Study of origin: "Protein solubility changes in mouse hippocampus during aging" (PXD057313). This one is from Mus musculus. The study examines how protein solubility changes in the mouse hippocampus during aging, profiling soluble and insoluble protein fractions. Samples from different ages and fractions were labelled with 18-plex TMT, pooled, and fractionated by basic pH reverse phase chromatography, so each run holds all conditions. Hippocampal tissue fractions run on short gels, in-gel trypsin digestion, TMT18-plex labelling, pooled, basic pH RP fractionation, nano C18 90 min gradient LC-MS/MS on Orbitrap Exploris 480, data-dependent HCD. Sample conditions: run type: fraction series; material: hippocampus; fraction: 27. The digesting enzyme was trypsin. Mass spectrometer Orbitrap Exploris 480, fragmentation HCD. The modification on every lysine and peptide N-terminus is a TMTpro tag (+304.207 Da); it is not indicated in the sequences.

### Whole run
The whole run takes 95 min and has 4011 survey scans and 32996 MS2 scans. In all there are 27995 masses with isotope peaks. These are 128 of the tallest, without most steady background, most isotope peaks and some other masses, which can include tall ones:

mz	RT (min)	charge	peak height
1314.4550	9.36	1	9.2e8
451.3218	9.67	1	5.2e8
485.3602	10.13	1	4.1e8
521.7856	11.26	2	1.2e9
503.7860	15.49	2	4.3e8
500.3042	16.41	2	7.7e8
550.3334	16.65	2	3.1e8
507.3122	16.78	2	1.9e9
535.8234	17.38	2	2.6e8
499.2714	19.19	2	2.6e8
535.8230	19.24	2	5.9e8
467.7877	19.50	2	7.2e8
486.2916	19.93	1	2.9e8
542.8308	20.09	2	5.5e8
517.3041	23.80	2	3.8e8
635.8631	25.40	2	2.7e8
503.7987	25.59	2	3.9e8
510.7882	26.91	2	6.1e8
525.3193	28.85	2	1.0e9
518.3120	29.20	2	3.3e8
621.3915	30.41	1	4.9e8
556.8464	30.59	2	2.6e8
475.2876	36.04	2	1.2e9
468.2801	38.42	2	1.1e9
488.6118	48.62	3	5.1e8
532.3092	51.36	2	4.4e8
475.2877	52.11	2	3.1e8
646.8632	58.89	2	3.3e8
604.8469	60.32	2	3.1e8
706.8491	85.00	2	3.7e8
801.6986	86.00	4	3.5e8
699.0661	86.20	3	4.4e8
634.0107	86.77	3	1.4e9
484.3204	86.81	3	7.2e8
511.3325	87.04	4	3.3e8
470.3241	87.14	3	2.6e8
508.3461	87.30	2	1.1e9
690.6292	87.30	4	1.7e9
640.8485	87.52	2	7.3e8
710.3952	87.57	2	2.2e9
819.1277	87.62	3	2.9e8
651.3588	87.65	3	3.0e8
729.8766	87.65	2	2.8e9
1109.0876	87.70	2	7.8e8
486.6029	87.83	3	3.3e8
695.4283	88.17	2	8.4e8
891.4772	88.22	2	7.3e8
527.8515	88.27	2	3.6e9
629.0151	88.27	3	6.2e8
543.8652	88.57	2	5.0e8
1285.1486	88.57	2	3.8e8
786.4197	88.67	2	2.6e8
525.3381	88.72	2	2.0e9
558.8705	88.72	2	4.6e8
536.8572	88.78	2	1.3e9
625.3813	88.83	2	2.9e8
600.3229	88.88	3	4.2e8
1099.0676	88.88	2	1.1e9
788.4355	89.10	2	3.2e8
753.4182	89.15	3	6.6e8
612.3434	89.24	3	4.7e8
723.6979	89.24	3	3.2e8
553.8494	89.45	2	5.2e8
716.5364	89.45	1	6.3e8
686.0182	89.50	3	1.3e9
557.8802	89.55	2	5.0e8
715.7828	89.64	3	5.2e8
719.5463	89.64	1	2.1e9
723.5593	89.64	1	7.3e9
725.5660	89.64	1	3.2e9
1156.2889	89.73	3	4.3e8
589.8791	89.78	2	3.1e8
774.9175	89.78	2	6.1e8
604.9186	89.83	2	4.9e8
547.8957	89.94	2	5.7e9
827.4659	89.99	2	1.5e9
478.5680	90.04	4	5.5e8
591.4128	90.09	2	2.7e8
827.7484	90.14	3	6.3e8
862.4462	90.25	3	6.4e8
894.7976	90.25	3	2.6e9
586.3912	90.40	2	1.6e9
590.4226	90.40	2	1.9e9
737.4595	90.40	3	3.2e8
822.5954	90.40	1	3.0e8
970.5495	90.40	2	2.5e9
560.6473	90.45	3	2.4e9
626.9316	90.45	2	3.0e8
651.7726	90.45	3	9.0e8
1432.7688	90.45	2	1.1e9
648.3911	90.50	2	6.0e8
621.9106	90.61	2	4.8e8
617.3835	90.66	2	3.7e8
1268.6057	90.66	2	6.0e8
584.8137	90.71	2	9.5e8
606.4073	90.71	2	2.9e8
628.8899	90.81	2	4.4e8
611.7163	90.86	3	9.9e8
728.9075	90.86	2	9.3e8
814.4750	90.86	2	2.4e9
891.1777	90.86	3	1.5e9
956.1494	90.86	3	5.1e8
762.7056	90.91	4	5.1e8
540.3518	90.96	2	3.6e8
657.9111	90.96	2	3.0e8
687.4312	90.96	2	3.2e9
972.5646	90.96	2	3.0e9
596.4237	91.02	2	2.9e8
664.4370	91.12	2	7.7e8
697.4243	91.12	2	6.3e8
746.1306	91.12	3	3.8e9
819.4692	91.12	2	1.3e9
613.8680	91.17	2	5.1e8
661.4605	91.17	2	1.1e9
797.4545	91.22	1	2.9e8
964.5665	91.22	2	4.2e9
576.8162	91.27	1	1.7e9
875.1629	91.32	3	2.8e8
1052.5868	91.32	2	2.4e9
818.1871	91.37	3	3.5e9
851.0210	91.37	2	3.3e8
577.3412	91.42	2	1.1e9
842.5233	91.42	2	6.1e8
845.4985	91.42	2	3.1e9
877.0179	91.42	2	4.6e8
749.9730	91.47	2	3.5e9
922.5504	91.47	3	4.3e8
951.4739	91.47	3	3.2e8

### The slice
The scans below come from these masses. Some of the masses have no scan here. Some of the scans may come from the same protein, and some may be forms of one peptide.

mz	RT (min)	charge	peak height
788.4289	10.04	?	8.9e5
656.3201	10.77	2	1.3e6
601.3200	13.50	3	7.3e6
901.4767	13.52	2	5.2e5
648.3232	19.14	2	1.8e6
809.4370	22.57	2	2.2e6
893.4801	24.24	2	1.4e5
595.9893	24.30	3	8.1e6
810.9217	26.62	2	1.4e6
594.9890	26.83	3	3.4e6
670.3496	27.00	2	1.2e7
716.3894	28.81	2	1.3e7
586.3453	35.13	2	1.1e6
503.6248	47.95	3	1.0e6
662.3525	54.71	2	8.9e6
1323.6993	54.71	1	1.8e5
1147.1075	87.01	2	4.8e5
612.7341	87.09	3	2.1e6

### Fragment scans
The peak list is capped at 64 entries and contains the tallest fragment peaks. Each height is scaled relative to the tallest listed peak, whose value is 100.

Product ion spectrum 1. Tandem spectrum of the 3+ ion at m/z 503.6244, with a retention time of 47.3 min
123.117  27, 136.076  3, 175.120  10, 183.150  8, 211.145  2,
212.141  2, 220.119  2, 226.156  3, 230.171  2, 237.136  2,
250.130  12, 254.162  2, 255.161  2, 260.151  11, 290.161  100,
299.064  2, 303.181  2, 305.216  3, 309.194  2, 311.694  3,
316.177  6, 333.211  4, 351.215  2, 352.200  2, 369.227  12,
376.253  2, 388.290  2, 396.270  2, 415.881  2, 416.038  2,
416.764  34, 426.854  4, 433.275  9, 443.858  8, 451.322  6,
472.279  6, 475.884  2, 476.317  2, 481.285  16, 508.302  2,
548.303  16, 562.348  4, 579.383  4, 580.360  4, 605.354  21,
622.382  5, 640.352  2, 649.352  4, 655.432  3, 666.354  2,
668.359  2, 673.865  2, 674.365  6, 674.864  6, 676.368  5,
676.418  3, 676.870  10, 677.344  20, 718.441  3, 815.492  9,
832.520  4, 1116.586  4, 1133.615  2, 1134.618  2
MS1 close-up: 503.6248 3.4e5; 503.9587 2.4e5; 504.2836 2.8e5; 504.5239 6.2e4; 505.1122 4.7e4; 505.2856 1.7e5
Peptide call: AGDEPLPRPPR
Estimated probability: 0.99
Fragment annotation: y7^2 = 416.76; y5-17 = 605.35; b4 = 677.34; b3 = 548.30; y8^2 = 481.29; y3 = 369.23; y1 = 175.12; y7-17 = 815.49; b2 = 433.28; y8-18^2 = 472.28; y5 = 622.38; y7 = 832.52; y10-17 = 1116.59; a4 = 649.35; y5^2 = 311.69; y6-17 = 718.44; whole tag = 305.22; y3-17 = 352.20; y2-18 = 254.16; y3-18 = 351.22; y5-17^2 = 303.18; y10 isotope = 1134.62; y10 = 1133.62; b1 = 376.25; y4-17 = 508.30

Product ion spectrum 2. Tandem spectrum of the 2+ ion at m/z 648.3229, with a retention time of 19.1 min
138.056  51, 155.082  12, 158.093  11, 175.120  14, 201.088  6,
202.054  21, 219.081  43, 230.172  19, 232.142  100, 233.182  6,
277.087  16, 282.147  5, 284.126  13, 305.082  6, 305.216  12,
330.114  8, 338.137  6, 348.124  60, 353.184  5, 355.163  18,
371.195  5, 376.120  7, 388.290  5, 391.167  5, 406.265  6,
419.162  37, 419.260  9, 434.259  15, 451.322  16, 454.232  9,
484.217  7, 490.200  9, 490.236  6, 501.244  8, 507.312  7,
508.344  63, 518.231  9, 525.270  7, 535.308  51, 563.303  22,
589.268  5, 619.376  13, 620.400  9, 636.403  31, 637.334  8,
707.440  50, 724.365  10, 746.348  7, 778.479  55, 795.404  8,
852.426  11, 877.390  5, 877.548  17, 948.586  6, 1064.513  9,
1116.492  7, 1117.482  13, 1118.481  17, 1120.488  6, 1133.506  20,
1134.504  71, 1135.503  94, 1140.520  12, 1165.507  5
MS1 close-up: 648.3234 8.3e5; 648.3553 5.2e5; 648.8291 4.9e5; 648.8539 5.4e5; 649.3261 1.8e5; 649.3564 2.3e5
Peptide call: NMSSAGPDGR
Estimated probability: 0.99
Fragment annotation: y2 = 232.14; y1 = 175.12; whole tag = 305.22; b6 = 852.43; y1-17 = 158.09; b4 = 724.37; b8 = 1064.51; b1 = 419.26; y5 = 501.24; b5 = 795.40; b3 = 637.33; y8 = 746.35; y5-17 = 484.22; y9 = 877.39

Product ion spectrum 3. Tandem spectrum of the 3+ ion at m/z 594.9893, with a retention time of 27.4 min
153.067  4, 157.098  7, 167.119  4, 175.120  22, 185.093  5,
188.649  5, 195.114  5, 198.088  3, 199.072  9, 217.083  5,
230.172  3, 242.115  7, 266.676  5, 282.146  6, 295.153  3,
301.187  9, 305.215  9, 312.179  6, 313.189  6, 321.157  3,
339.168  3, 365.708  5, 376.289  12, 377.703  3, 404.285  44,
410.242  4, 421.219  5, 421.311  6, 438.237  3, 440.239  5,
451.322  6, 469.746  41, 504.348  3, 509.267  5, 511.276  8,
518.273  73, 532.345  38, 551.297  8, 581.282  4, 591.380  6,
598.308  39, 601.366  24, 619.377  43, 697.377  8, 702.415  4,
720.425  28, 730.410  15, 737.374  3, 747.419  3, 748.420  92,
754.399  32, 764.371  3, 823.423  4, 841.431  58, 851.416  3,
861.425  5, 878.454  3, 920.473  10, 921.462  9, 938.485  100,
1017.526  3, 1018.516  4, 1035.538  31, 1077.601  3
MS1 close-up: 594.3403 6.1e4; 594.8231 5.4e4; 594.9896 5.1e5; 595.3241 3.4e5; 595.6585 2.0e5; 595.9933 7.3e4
Peptide call: VQSEPPSGVSAQHR
Estimated probability: 0.99
Fragment annotation: y9 = 938.49; b4 = 748.42; y10^2 = 518.27; y8 = 841.43; b1 = 404.29; b3 = 619.38; y9^2 = 469.75; y5 = 598.31; b2 = 532.35; y7 = 754.40; y10 = 1035.54; a4 = 720.43; b3-18 = 601.37; y1 = 175.12; b4-18 = 730.41; a1 = 376.29; y9-18 = 920.47; y9-17 = 921.46; whole tag = 305.22; SE-18 internal = 199.07; y6 = 697.38; y4 = 511.28; GV internal = 157.10; PSG internal = 242.12; y2 = 312.18; a3 = 591.38; PPS internal = 282.15; PP internal = 195.11; PS internal = 185.09; y10-18^2 = 509.27; SE internal = 217.08; y8^2 = 421.22; y3 = 440.24; y10-17 = 1018.52; y5-17 = 581.28; PP-28 internal = 167.12; y8-18 = 823.42; y7^2 = 377.70; PPSGV internal = 438.24; PPSG internal = 339.17; y2-17 = 295.15; y10-18 = 1017.53; y7-17 = 737.37; a2 = 504.35

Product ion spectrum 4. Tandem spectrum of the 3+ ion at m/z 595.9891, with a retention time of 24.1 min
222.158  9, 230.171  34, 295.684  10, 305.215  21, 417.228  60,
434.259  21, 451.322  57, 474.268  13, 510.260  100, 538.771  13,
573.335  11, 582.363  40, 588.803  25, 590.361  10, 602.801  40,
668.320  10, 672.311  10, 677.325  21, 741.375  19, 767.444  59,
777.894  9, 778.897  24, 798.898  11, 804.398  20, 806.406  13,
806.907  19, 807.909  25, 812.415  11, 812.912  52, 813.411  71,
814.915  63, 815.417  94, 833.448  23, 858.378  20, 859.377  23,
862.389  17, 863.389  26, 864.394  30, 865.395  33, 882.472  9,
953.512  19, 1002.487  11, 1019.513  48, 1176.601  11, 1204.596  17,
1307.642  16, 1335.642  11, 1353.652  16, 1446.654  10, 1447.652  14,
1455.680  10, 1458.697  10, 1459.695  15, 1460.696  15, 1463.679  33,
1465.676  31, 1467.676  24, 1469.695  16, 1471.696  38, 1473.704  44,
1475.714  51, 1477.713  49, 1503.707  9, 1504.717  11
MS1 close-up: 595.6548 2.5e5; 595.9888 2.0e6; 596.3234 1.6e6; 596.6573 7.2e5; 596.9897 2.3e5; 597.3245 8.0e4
Peptide call: ERQDADGQMK
Estimated probability: 0.99
Fragment annotation: b6^2 = 510.26; b4^2 = 417.23; y4 = 767.44; y1 = 451.32; b6 = 1019.51; y2 = 582.36; b8^2 = 602.80; b4 = 833.45; b1 = 434.26; whole tag = 305.22; y6 = 953.51; b8 = 1204.60; a9 = 1307.64; b7^2 = 538.77; b6-17 = 1002.49; a8 = 1176.60; b9 = 1335.64; b2-17 = 573.34; b2^2 = 295.68; b2 = 590.36; b9^2 = 668.32; y5 = 882.47

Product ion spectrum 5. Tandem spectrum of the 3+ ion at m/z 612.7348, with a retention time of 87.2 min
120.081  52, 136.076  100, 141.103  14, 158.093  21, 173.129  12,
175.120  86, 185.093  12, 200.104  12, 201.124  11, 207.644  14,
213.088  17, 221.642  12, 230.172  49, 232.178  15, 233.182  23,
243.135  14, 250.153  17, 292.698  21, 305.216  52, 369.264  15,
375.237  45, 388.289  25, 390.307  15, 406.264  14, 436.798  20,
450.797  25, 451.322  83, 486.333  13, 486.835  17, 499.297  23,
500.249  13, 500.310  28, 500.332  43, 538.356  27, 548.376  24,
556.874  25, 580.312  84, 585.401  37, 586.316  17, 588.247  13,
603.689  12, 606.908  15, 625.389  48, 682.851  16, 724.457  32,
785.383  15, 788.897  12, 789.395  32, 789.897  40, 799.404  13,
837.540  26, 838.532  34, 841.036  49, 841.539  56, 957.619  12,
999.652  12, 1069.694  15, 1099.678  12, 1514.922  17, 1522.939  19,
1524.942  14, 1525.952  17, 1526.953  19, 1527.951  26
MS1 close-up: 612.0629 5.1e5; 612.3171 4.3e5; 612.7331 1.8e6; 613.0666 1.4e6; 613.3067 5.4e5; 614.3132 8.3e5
Peptide call: KYVIVSSK
Estimated probability: 0.99
Fragment annotation: immonium Y = 136.08; y1 = 451.32; whole tag = 305.22; y3 = 625.39; b3^2 = 500.33; y4 = 724.46; y2 = 538.36; y5 = 837.54; b4^2 = 556.87; b2^2 = 450.80; b1^2 = 369.26; y7 = 1099.68; b3 = 999.65

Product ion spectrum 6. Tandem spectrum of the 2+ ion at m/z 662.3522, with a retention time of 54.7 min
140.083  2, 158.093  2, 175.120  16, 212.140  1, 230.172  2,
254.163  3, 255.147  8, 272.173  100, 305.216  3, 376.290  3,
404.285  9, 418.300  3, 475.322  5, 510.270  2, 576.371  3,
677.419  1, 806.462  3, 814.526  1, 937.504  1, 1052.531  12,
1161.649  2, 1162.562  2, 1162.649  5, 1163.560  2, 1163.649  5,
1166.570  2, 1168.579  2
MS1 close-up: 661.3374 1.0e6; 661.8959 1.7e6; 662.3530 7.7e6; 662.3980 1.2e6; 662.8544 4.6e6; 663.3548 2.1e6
Peptide call: VATTEMDPR
Estimated probability: 0.99
Fragment annotation: y2 = 272.17; y1 = 175.12; b7 = 1052.53; b1 = 404.29; y2-17 = 255.15; b2 = 475.32; whole tag = 305.22; a1 = 376.29; b5 = 806.46; b3 = 576.37; y2-18 = 254.16; y1-17 = 158.09; b4 = 677.42; b6 = 937.50

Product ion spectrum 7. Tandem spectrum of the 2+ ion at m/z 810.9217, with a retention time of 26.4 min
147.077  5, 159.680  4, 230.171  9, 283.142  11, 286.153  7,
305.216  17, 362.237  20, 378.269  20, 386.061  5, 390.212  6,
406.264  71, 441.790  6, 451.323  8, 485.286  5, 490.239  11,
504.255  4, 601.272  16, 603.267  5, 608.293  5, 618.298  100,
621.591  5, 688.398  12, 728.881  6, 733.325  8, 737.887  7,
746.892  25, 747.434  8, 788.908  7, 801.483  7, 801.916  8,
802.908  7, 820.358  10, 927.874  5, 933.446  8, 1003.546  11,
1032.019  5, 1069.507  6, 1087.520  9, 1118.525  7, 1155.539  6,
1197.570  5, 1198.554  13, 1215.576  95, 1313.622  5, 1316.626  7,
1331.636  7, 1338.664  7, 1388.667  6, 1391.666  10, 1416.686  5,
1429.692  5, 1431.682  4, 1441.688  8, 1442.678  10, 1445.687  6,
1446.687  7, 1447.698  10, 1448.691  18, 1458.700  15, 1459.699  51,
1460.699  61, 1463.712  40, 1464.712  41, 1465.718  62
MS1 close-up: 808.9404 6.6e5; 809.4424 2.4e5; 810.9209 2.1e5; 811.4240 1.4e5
Peptide call: TPGQLSDNNSRQ
Estimated probability: 0.99
Fragment annotation: y5 = 618.30; y11 = 1215.58; b1 = 406.26; a1 = 378.27; whole tag = 305.22; y5-17 = 601.27; y11-17 = 1198.55; b4 = 688.40; b7 = 1003.55; PGQ internal = 283.14; y7 = 820.36; y6 = 733.33; y8 = 933.45; prec-18^2 = 801.92; y10 = 1118.53; b11^2 = 737.89; y2-17 = 286.15; b5 = 801.48; b11-18^2 = 728.88; y3 = 390.21; y11-18 = 1197.57; y1 = 147.08; y11^2 = 608.29; y4 = 504.26

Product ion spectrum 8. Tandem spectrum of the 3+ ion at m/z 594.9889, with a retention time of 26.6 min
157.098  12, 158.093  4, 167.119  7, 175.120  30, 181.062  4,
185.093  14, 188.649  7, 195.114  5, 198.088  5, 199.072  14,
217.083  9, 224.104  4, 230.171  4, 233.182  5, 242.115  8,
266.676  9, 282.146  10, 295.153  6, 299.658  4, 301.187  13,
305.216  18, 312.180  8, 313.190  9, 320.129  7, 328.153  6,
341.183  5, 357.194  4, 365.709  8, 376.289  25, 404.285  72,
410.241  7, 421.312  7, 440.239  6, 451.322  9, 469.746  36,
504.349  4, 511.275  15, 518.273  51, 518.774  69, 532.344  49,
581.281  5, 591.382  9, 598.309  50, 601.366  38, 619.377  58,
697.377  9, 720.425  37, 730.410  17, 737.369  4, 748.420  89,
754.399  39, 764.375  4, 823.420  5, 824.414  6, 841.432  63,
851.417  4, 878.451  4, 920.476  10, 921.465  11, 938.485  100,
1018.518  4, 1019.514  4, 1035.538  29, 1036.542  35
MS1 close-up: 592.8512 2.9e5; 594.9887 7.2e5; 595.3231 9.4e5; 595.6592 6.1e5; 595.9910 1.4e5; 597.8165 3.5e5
Same precursor as scan 3. The peaks in common include that scan's y5, y6, y7, y8, y9, y9^2, y10 and y10^2.
Peptide call: VQSEPPSGVSAQHR
Estimated probability: 0.99
Fragment annotation: y9 = 938.49; b4 = 748.42; b1 = 404.29; y8 = 841.43; b3 = 619.38; y10^2 = 518.27; y5 = 598.31; b2 = 532.34; y7 = 754.40; b3-18 = 601.37; a4 = 720.43; y9^2 = 469.75; y10 isotope = 1036.54; y1 = 175.12; y10 = 1035.54; a1 = 376.29; whole tag = 305.22; b4-18 = 730.41; y4 = 511.28; PS internal = 185.09; SE-18 internal = 199.07; GV internal = 157.10; y9-17 = 921.47; PPS internal = 282.15; y9-18 = 920.48; SE internal = 217.08; a3 = 591.38; y6 = 697.38; PSG internal = 242.12; y2 = 312.18; PP-28 internal = 167.12; y2-17 = 295.15; y3 = 440.24; PP internal = 195.11; y5-17 = 581.28; PSGV internal = 341.18; y8-18 = 823.42; y1-17 = 158.09; y10-17 isotope = 1019.51; y7-17 = 737.37; y5^2 = 299.66; PSG-18 internal = 224.10; y10-17 = 1018.52; a2 = 504.35

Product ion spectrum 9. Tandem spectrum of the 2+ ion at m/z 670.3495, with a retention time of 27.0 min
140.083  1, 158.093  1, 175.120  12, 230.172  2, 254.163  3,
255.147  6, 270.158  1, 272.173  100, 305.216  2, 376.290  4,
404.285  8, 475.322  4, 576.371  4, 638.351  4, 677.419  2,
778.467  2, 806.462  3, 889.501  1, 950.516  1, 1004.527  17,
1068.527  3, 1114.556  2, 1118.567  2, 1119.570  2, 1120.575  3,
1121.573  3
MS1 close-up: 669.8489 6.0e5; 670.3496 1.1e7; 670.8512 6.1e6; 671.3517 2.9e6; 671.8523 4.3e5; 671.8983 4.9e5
Compared with scan 6, the neutral mass is about 15.99 Da heavier. Shared peaks include that scan's b1, b2, b3, b4, b5, y1 and y2. Shifted by that mass: that scan's b7 to 1068.53.
Peptide call: VATTEM[Oxidation]DPR
Estimated probability: 0.99
Fragment annotation: y2 = 272.17; b7-64 = 1004.53; y1 = 175.12; b1 = 404.29; y2-17 = 255.15; a1 = 376.29; prec-64^2 = 638.35; b3 = 576.37; b2 = 475.32; b7 = 1068.53; b5 = 806.46; y2-18 = 254.16; b4 = 677.42; whole tag = 305.22; a5 = 778.47; y1-17 = 158.09; b6-64 = 889.50

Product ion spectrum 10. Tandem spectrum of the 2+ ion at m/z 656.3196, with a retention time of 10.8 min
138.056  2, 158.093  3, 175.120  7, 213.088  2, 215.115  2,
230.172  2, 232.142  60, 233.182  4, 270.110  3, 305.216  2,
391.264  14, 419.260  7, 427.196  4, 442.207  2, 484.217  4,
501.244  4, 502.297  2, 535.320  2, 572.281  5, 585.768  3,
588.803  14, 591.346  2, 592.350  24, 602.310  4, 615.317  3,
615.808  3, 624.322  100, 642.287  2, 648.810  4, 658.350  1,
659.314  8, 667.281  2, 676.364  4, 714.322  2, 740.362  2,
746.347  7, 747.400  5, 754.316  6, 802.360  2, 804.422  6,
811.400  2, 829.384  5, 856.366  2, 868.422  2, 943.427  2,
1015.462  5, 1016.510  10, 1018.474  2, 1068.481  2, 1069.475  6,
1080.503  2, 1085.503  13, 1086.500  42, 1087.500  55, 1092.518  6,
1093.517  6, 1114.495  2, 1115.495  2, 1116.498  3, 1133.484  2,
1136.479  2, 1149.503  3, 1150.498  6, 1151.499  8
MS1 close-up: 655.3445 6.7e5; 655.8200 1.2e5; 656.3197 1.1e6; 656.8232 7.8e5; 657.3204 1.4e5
Compared with scan 2, the neutral mass is about 15.99 Da heavier. Shared peaks include scan 2's b1, y1, y2, y5 and y8. Shifted by that mass: that scan's b4 to 740.36, b5 to 811.40, b6 to 868.42, b8 to 1080.50.
Peptide call: NM[Oxidation]SSAGPDGR
Estimated probability: 0.99
Fragment annotation: prec-64^2 = 624.32; y2 = 232.14; a1 = 391.26; b8-64 = 1016.51; y7 = 659.31; y1 = 175.12; y8 = 746.35; b1 = 419.26; b6-64 = 804.42; b5-64 = 747.40; y9-64 = 829.38; y6 = 572.28; y5-17 = 484.22; y4-17 = 427.20; b4-64 = 676.36; y5 = 501.24; y1-17 = 158.09; GPD internal = 270.11; b6 = 868.42; y2-17 = 215.12; b8 = 1080.50; whole tag = 305.22; b4 = 740.36; y7-17 = 642.29; b5 = 811.40; b2-64 = 502.30

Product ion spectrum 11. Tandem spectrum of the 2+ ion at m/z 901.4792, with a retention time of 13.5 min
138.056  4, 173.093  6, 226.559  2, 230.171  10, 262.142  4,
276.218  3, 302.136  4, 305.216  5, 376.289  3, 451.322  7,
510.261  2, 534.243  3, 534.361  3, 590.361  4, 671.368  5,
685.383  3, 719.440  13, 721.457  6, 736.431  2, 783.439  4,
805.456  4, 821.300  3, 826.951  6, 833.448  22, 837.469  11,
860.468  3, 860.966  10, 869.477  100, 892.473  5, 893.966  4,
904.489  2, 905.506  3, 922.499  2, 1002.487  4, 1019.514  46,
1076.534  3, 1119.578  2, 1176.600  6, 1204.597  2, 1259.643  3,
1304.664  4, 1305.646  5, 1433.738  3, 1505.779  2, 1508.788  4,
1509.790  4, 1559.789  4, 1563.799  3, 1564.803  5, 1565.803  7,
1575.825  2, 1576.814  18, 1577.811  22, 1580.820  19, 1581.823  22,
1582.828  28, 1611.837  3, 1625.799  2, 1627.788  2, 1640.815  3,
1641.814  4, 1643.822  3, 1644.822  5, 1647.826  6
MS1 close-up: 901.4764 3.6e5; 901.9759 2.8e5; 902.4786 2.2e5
Compared with scan 4, this peptide measures about 16.00 Da heavier. The peaks in common include that scan's b2, b4, b6, b6^2, b8 and y1. Moved by the same mass: that scan's y4 to 783.44.
Peptide call: ERQDADGQM[Oxidation]K
Estimated probability: 0.99
Fragment annotation: prec-64^2 = 869.48; b6 = 1019.51; b4 = 833.45; y4-64 = 719.44; y1 = 451.32; a8 = 1176.60; whole tag = 305.22; prec-18^2 = 892.47; b2 = 590.36; y4 = 783.44; b6-17 = 1002.49; a4 = 805.46; y6-64 = 905.51; y2-64 = 534.36; b7 = 1076.53; b8 = 1204.60; b5 = 904.49; b6^2 = 510.26

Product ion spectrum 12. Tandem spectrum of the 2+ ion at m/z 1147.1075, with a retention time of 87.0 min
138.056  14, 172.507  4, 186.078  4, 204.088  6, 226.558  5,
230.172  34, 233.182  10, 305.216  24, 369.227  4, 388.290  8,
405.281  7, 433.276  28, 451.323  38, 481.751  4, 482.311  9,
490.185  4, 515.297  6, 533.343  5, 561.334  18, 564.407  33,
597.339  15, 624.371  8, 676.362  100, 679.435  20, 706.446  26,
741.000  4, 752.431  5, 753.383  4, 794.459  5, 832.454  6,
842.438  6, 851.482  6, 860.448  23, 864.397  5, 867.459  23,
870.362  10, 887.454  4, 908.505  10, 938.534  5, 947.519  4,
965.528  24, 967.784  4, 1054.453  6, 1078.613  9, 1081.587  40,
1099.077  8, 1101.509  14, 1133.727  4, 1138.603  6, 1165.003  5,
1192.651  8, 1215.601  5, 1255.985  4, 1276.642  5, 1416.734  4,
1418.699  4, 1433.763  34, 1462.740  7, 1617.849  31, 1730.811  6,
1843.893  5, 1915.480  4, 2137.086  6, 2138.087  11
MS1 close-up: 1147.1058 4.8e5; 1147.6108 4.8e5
Peptide call: QQDPSPGSNLGGGDDLK
Estimated probability: 0.99
Fragment annotation: b3 = 676.36; y1 = 451.32; y12 = 1433.76; y2 = 564.41; y14 = 1617.85; b1 = 433.28; whole tag = 305.22; y7 = 965.53; b5 = 860.45; y3 = 679.44; b2 = 561.33; y6 = 908.51; y8 = 1078.61; y9 = 1192.65; a1 = 405.28; a5 = 832.45; prec-17^2 = 1138.60; b5-18 = 842.44; y5 = 851.48; y16-17 = 1843.89; b9 = 1215.60; a2 = 533.34; y4 = 794.46; y12-17 = 1416.73; y7-18 = 947.52

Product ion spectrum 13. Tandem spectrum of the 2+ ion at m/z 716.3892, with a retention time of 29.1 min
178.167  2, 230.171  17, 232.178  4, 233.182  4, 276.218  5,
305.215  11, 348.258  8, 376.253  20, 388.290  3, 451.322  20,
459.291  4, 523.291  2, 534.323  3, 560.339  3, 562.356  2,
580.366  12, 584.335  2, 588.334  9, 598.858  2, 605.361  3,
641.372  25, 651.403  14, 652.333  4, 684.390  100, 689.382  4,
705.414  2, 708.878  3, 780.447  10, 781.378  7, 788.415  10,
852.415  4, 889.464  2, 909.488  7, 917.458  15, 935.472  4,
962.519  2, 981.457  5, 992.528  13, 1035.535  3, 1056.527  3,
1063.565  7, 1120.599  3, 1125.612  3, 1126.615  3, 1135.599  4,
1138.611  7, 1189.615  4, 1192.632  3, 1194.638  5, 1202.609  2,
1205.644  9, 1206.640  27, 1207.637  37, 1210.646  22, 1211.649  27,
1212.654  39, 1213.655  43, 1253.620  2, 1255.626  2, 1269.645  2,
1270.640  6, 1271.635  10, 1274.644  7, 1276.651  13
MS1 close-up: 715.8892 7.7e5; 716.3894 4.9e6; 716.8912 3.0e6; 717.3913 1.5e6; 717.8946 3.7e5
Peptide call: AM[Oxidation]EEAEK
Estimated probability: 0.99
Fragment annotation: prec-64^2 = 684.39; y1 = 451.32; b1 = 376.25; b6-64 = 917.46; y3 = 651.40; y6-64 = 992.53; y2 = 580.37; whole tag = 305.22; y4 = 780.45; b5-64 = 788.42; b3-64 = 588.33; a1 = 348.26; y5 = 909.49; b4 = 781.38; b6 = 981.46; b2-64 = 459.29; b3 = 652.33; b5 = 852.42; y6 = 1056.53; y2-18 = 562.36; b2 = 523.29

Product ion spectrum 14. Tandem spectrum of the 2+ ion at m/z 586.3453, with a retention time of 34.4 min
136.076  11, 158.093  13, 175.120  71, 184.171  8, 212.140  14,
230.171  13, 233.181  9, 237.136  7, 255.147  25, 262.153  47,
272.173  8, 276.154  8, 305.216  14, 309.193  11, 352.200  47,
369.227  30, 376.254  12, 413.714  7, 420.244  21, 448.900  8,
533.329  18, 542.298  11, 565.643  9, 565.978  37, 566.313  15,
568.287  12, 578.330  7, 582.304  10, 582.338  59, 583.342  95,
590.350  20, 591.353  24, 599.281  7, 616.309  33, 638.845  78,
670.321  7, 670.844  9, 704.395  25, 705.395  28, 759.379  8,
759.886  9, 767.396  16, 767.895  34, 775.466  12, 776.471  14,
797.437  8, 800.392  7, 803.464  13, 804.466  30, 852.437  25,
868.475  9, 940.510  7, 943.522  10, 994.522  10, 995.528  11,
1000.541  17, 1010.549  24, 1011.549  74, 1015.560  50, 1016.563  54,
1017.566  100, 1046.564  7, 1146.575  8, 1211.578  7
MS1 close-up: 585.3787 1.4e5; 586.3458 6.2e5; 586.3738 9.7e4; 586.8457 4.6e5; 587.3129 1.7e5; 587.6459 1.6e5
Peptide call: AVDGGVPPR
Estimated probability: 0.99
Fragment annotation: y1 = 175.12; y6 = 582.34; y3-17 = 352.20; y3 = 369.23; b5 = 704.40; y2-17 = 255.15; b3 = 590.35; whole tag = 305.22; y1-17 = 158.09; b6 = 803.46; a6 = 775.47; b1 = 376.25; y2 = 272.17

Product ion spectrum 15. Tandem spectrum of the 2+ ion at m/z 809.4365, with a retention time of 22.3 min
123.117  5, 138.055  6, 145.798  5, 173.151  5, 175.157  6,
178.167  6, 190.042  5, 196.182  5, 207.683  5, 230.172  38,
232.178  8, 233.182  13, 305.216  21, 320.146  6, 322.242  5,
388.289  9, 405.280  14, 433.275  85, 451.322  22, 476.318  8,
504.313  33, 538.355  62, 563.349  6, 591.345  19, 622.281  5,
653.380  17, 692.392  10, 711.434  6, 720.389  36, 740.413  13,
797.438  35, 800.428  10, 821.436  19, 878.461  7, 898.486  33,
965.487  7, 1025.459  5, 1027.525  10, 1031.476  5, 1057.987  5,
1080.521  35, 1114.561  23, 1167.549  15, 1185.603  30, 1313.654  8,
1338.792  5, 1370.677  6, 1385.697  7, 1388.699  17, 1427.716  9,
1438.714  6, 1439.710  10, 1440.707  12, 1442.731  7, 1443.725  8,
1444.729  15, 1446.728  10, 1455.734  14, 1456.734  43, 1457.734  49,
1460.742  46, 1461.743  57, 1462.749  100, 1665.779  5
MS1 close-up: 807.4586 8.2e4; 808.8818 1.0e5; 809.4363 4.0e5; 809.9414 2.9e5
Peptide call: QASETGSDSK
Estimated probability: 0.99
Fragment annotation: b1 = 433.28; y2 = 538.36; b4 = 720.39; b8 = 1080.52; y5 = 797.44; b2 = 504.31; y6 = 898.49; y9 = 1185.60; y8 = 1114.56; y1 = 451.32; whole tag = 305.22; b5 = 821.44; b3 = 591.35; y3 = 653.38; b9 = 1167.55; a1 = 405.28; y4 = 740.41; a4 = 692.39; y7 = 1027.53; prec-18^2 = 800.43; a2 = 476.32; b6 = 878.46; b7 = 965.49; a3 = 563.35

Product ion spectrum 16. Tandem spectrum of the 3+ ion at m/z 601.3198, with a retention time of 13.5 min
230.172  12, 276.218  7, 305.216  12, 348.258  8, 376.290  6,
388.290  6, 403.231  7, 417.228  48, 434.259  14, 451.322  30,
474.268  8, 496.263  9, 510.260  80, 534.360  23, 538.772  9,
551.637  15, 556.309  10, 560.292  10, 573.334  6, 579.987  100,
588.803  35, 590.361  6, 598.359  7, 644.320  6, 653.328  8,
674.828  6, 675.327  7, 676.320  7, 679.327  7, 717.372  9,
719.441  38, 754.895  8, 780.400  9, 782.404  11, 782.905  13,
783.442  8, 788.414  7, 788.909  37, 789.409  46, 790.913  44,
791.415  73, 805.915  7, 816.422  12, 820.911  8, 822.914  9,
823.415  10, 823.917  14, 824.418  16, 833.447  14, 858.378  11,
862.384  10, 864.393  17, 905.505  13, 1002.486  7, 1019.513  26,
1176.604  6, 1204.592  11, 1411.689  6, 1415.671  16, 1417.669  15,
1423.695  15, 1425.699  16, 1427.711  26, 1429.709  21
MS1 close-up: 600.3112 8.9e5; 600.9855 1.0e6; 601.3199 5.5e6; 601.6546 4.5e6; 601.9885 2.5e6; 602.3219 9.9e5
The same neutral mass as scan 11, at another charge and at about the same time. Recurring here: scan 11's b2, b4, b6, b6^2, b8, y1 and y4.
Peptide call: ERQDADGQM[Oxidation]K
Estimated probability: 0.99
Fragment annotation: prec-64^3 = 579.99; b6^2 = 510.26; b4^2 = 417.23; y4-64 = 719.44; y1 = 451.32; b6 = 1019.51; y2-64 = 534.36; b4 = 833.45; b1 = 434.26; y6-64 = 905.51; whole tag = 305.22; b4-17 = 816.42; b8 = 1204.59; b7^2 = 538.77; y4 = 783.44; b9^2 = 676.32; b6-17 = 1002.49; y2 = 598.36; b2-17 = 573.33; b2 = 590.36; a8 = 1176.60

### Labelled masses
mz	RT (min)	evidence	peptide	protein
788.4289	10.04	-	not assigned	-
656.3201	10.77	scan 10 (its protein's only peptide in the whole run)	NM[Oxidation]SSAGPDGR	Pkp2 (rests on one peptide)
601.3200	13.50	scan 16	ERQDADGQM[Oxidation]K	Rock2
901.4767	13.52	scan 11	ERQDADGQM[Oxidation]K	Rock2
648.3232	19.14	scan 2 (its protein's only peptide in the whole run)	NMSSAGPDGR	Pkp2 (rests on one peptide)
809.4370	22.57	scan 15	QASETGSDSK	Pcdh1
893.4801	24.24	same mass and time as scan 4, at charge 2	ERQDADGQMK	Rock2
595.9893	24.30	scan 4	ERQDADGQMK	Rock2
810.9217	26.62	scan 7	TPGQLSDNNSRQ	Vps26b
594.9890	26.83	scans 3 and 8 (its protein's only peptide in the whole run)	VQSEPPSGVSAQHR	Plekhg5 (rests on one peptide)
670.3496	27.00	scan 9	VATTEM[Oxidation]DPR	Epm2aip1
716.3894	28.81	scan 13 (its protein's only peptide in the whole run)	AM[Oxidation]EEAEK	Cbarp (rests on one peptide)
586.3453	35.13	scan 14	AVDGGVPPR	Pcdh1
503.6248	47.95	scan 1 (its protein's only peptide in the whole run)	AGDEPLPRPPR	Shc3 (rests on one peptide)
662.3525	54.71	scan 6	VATTEMDPR	Epm2aip1
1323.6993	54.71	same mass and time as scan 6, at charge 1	VATTEMDPR	Epm2aip1
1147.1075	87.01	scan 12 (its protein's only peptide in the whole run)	QQDPSPGSNLGGGDDLK	Cbfb (rests on one peptide)
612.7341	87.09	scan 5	KYVIVSSK	Rock2

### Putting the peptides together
- Scans 4, 5, 11 and 16: 2 peptides of Rho-associated protein kinase 2 (Rock2, P70336). These scans cover residues 851-860 and 1173-1180 of its 1388 residues.
- Scans 14 and 15: 2 peptides of Protocadherin 1 (Pcdh1, F7BJK1). These scans cover residues 283-292 and 526-534 of its 1077 residues.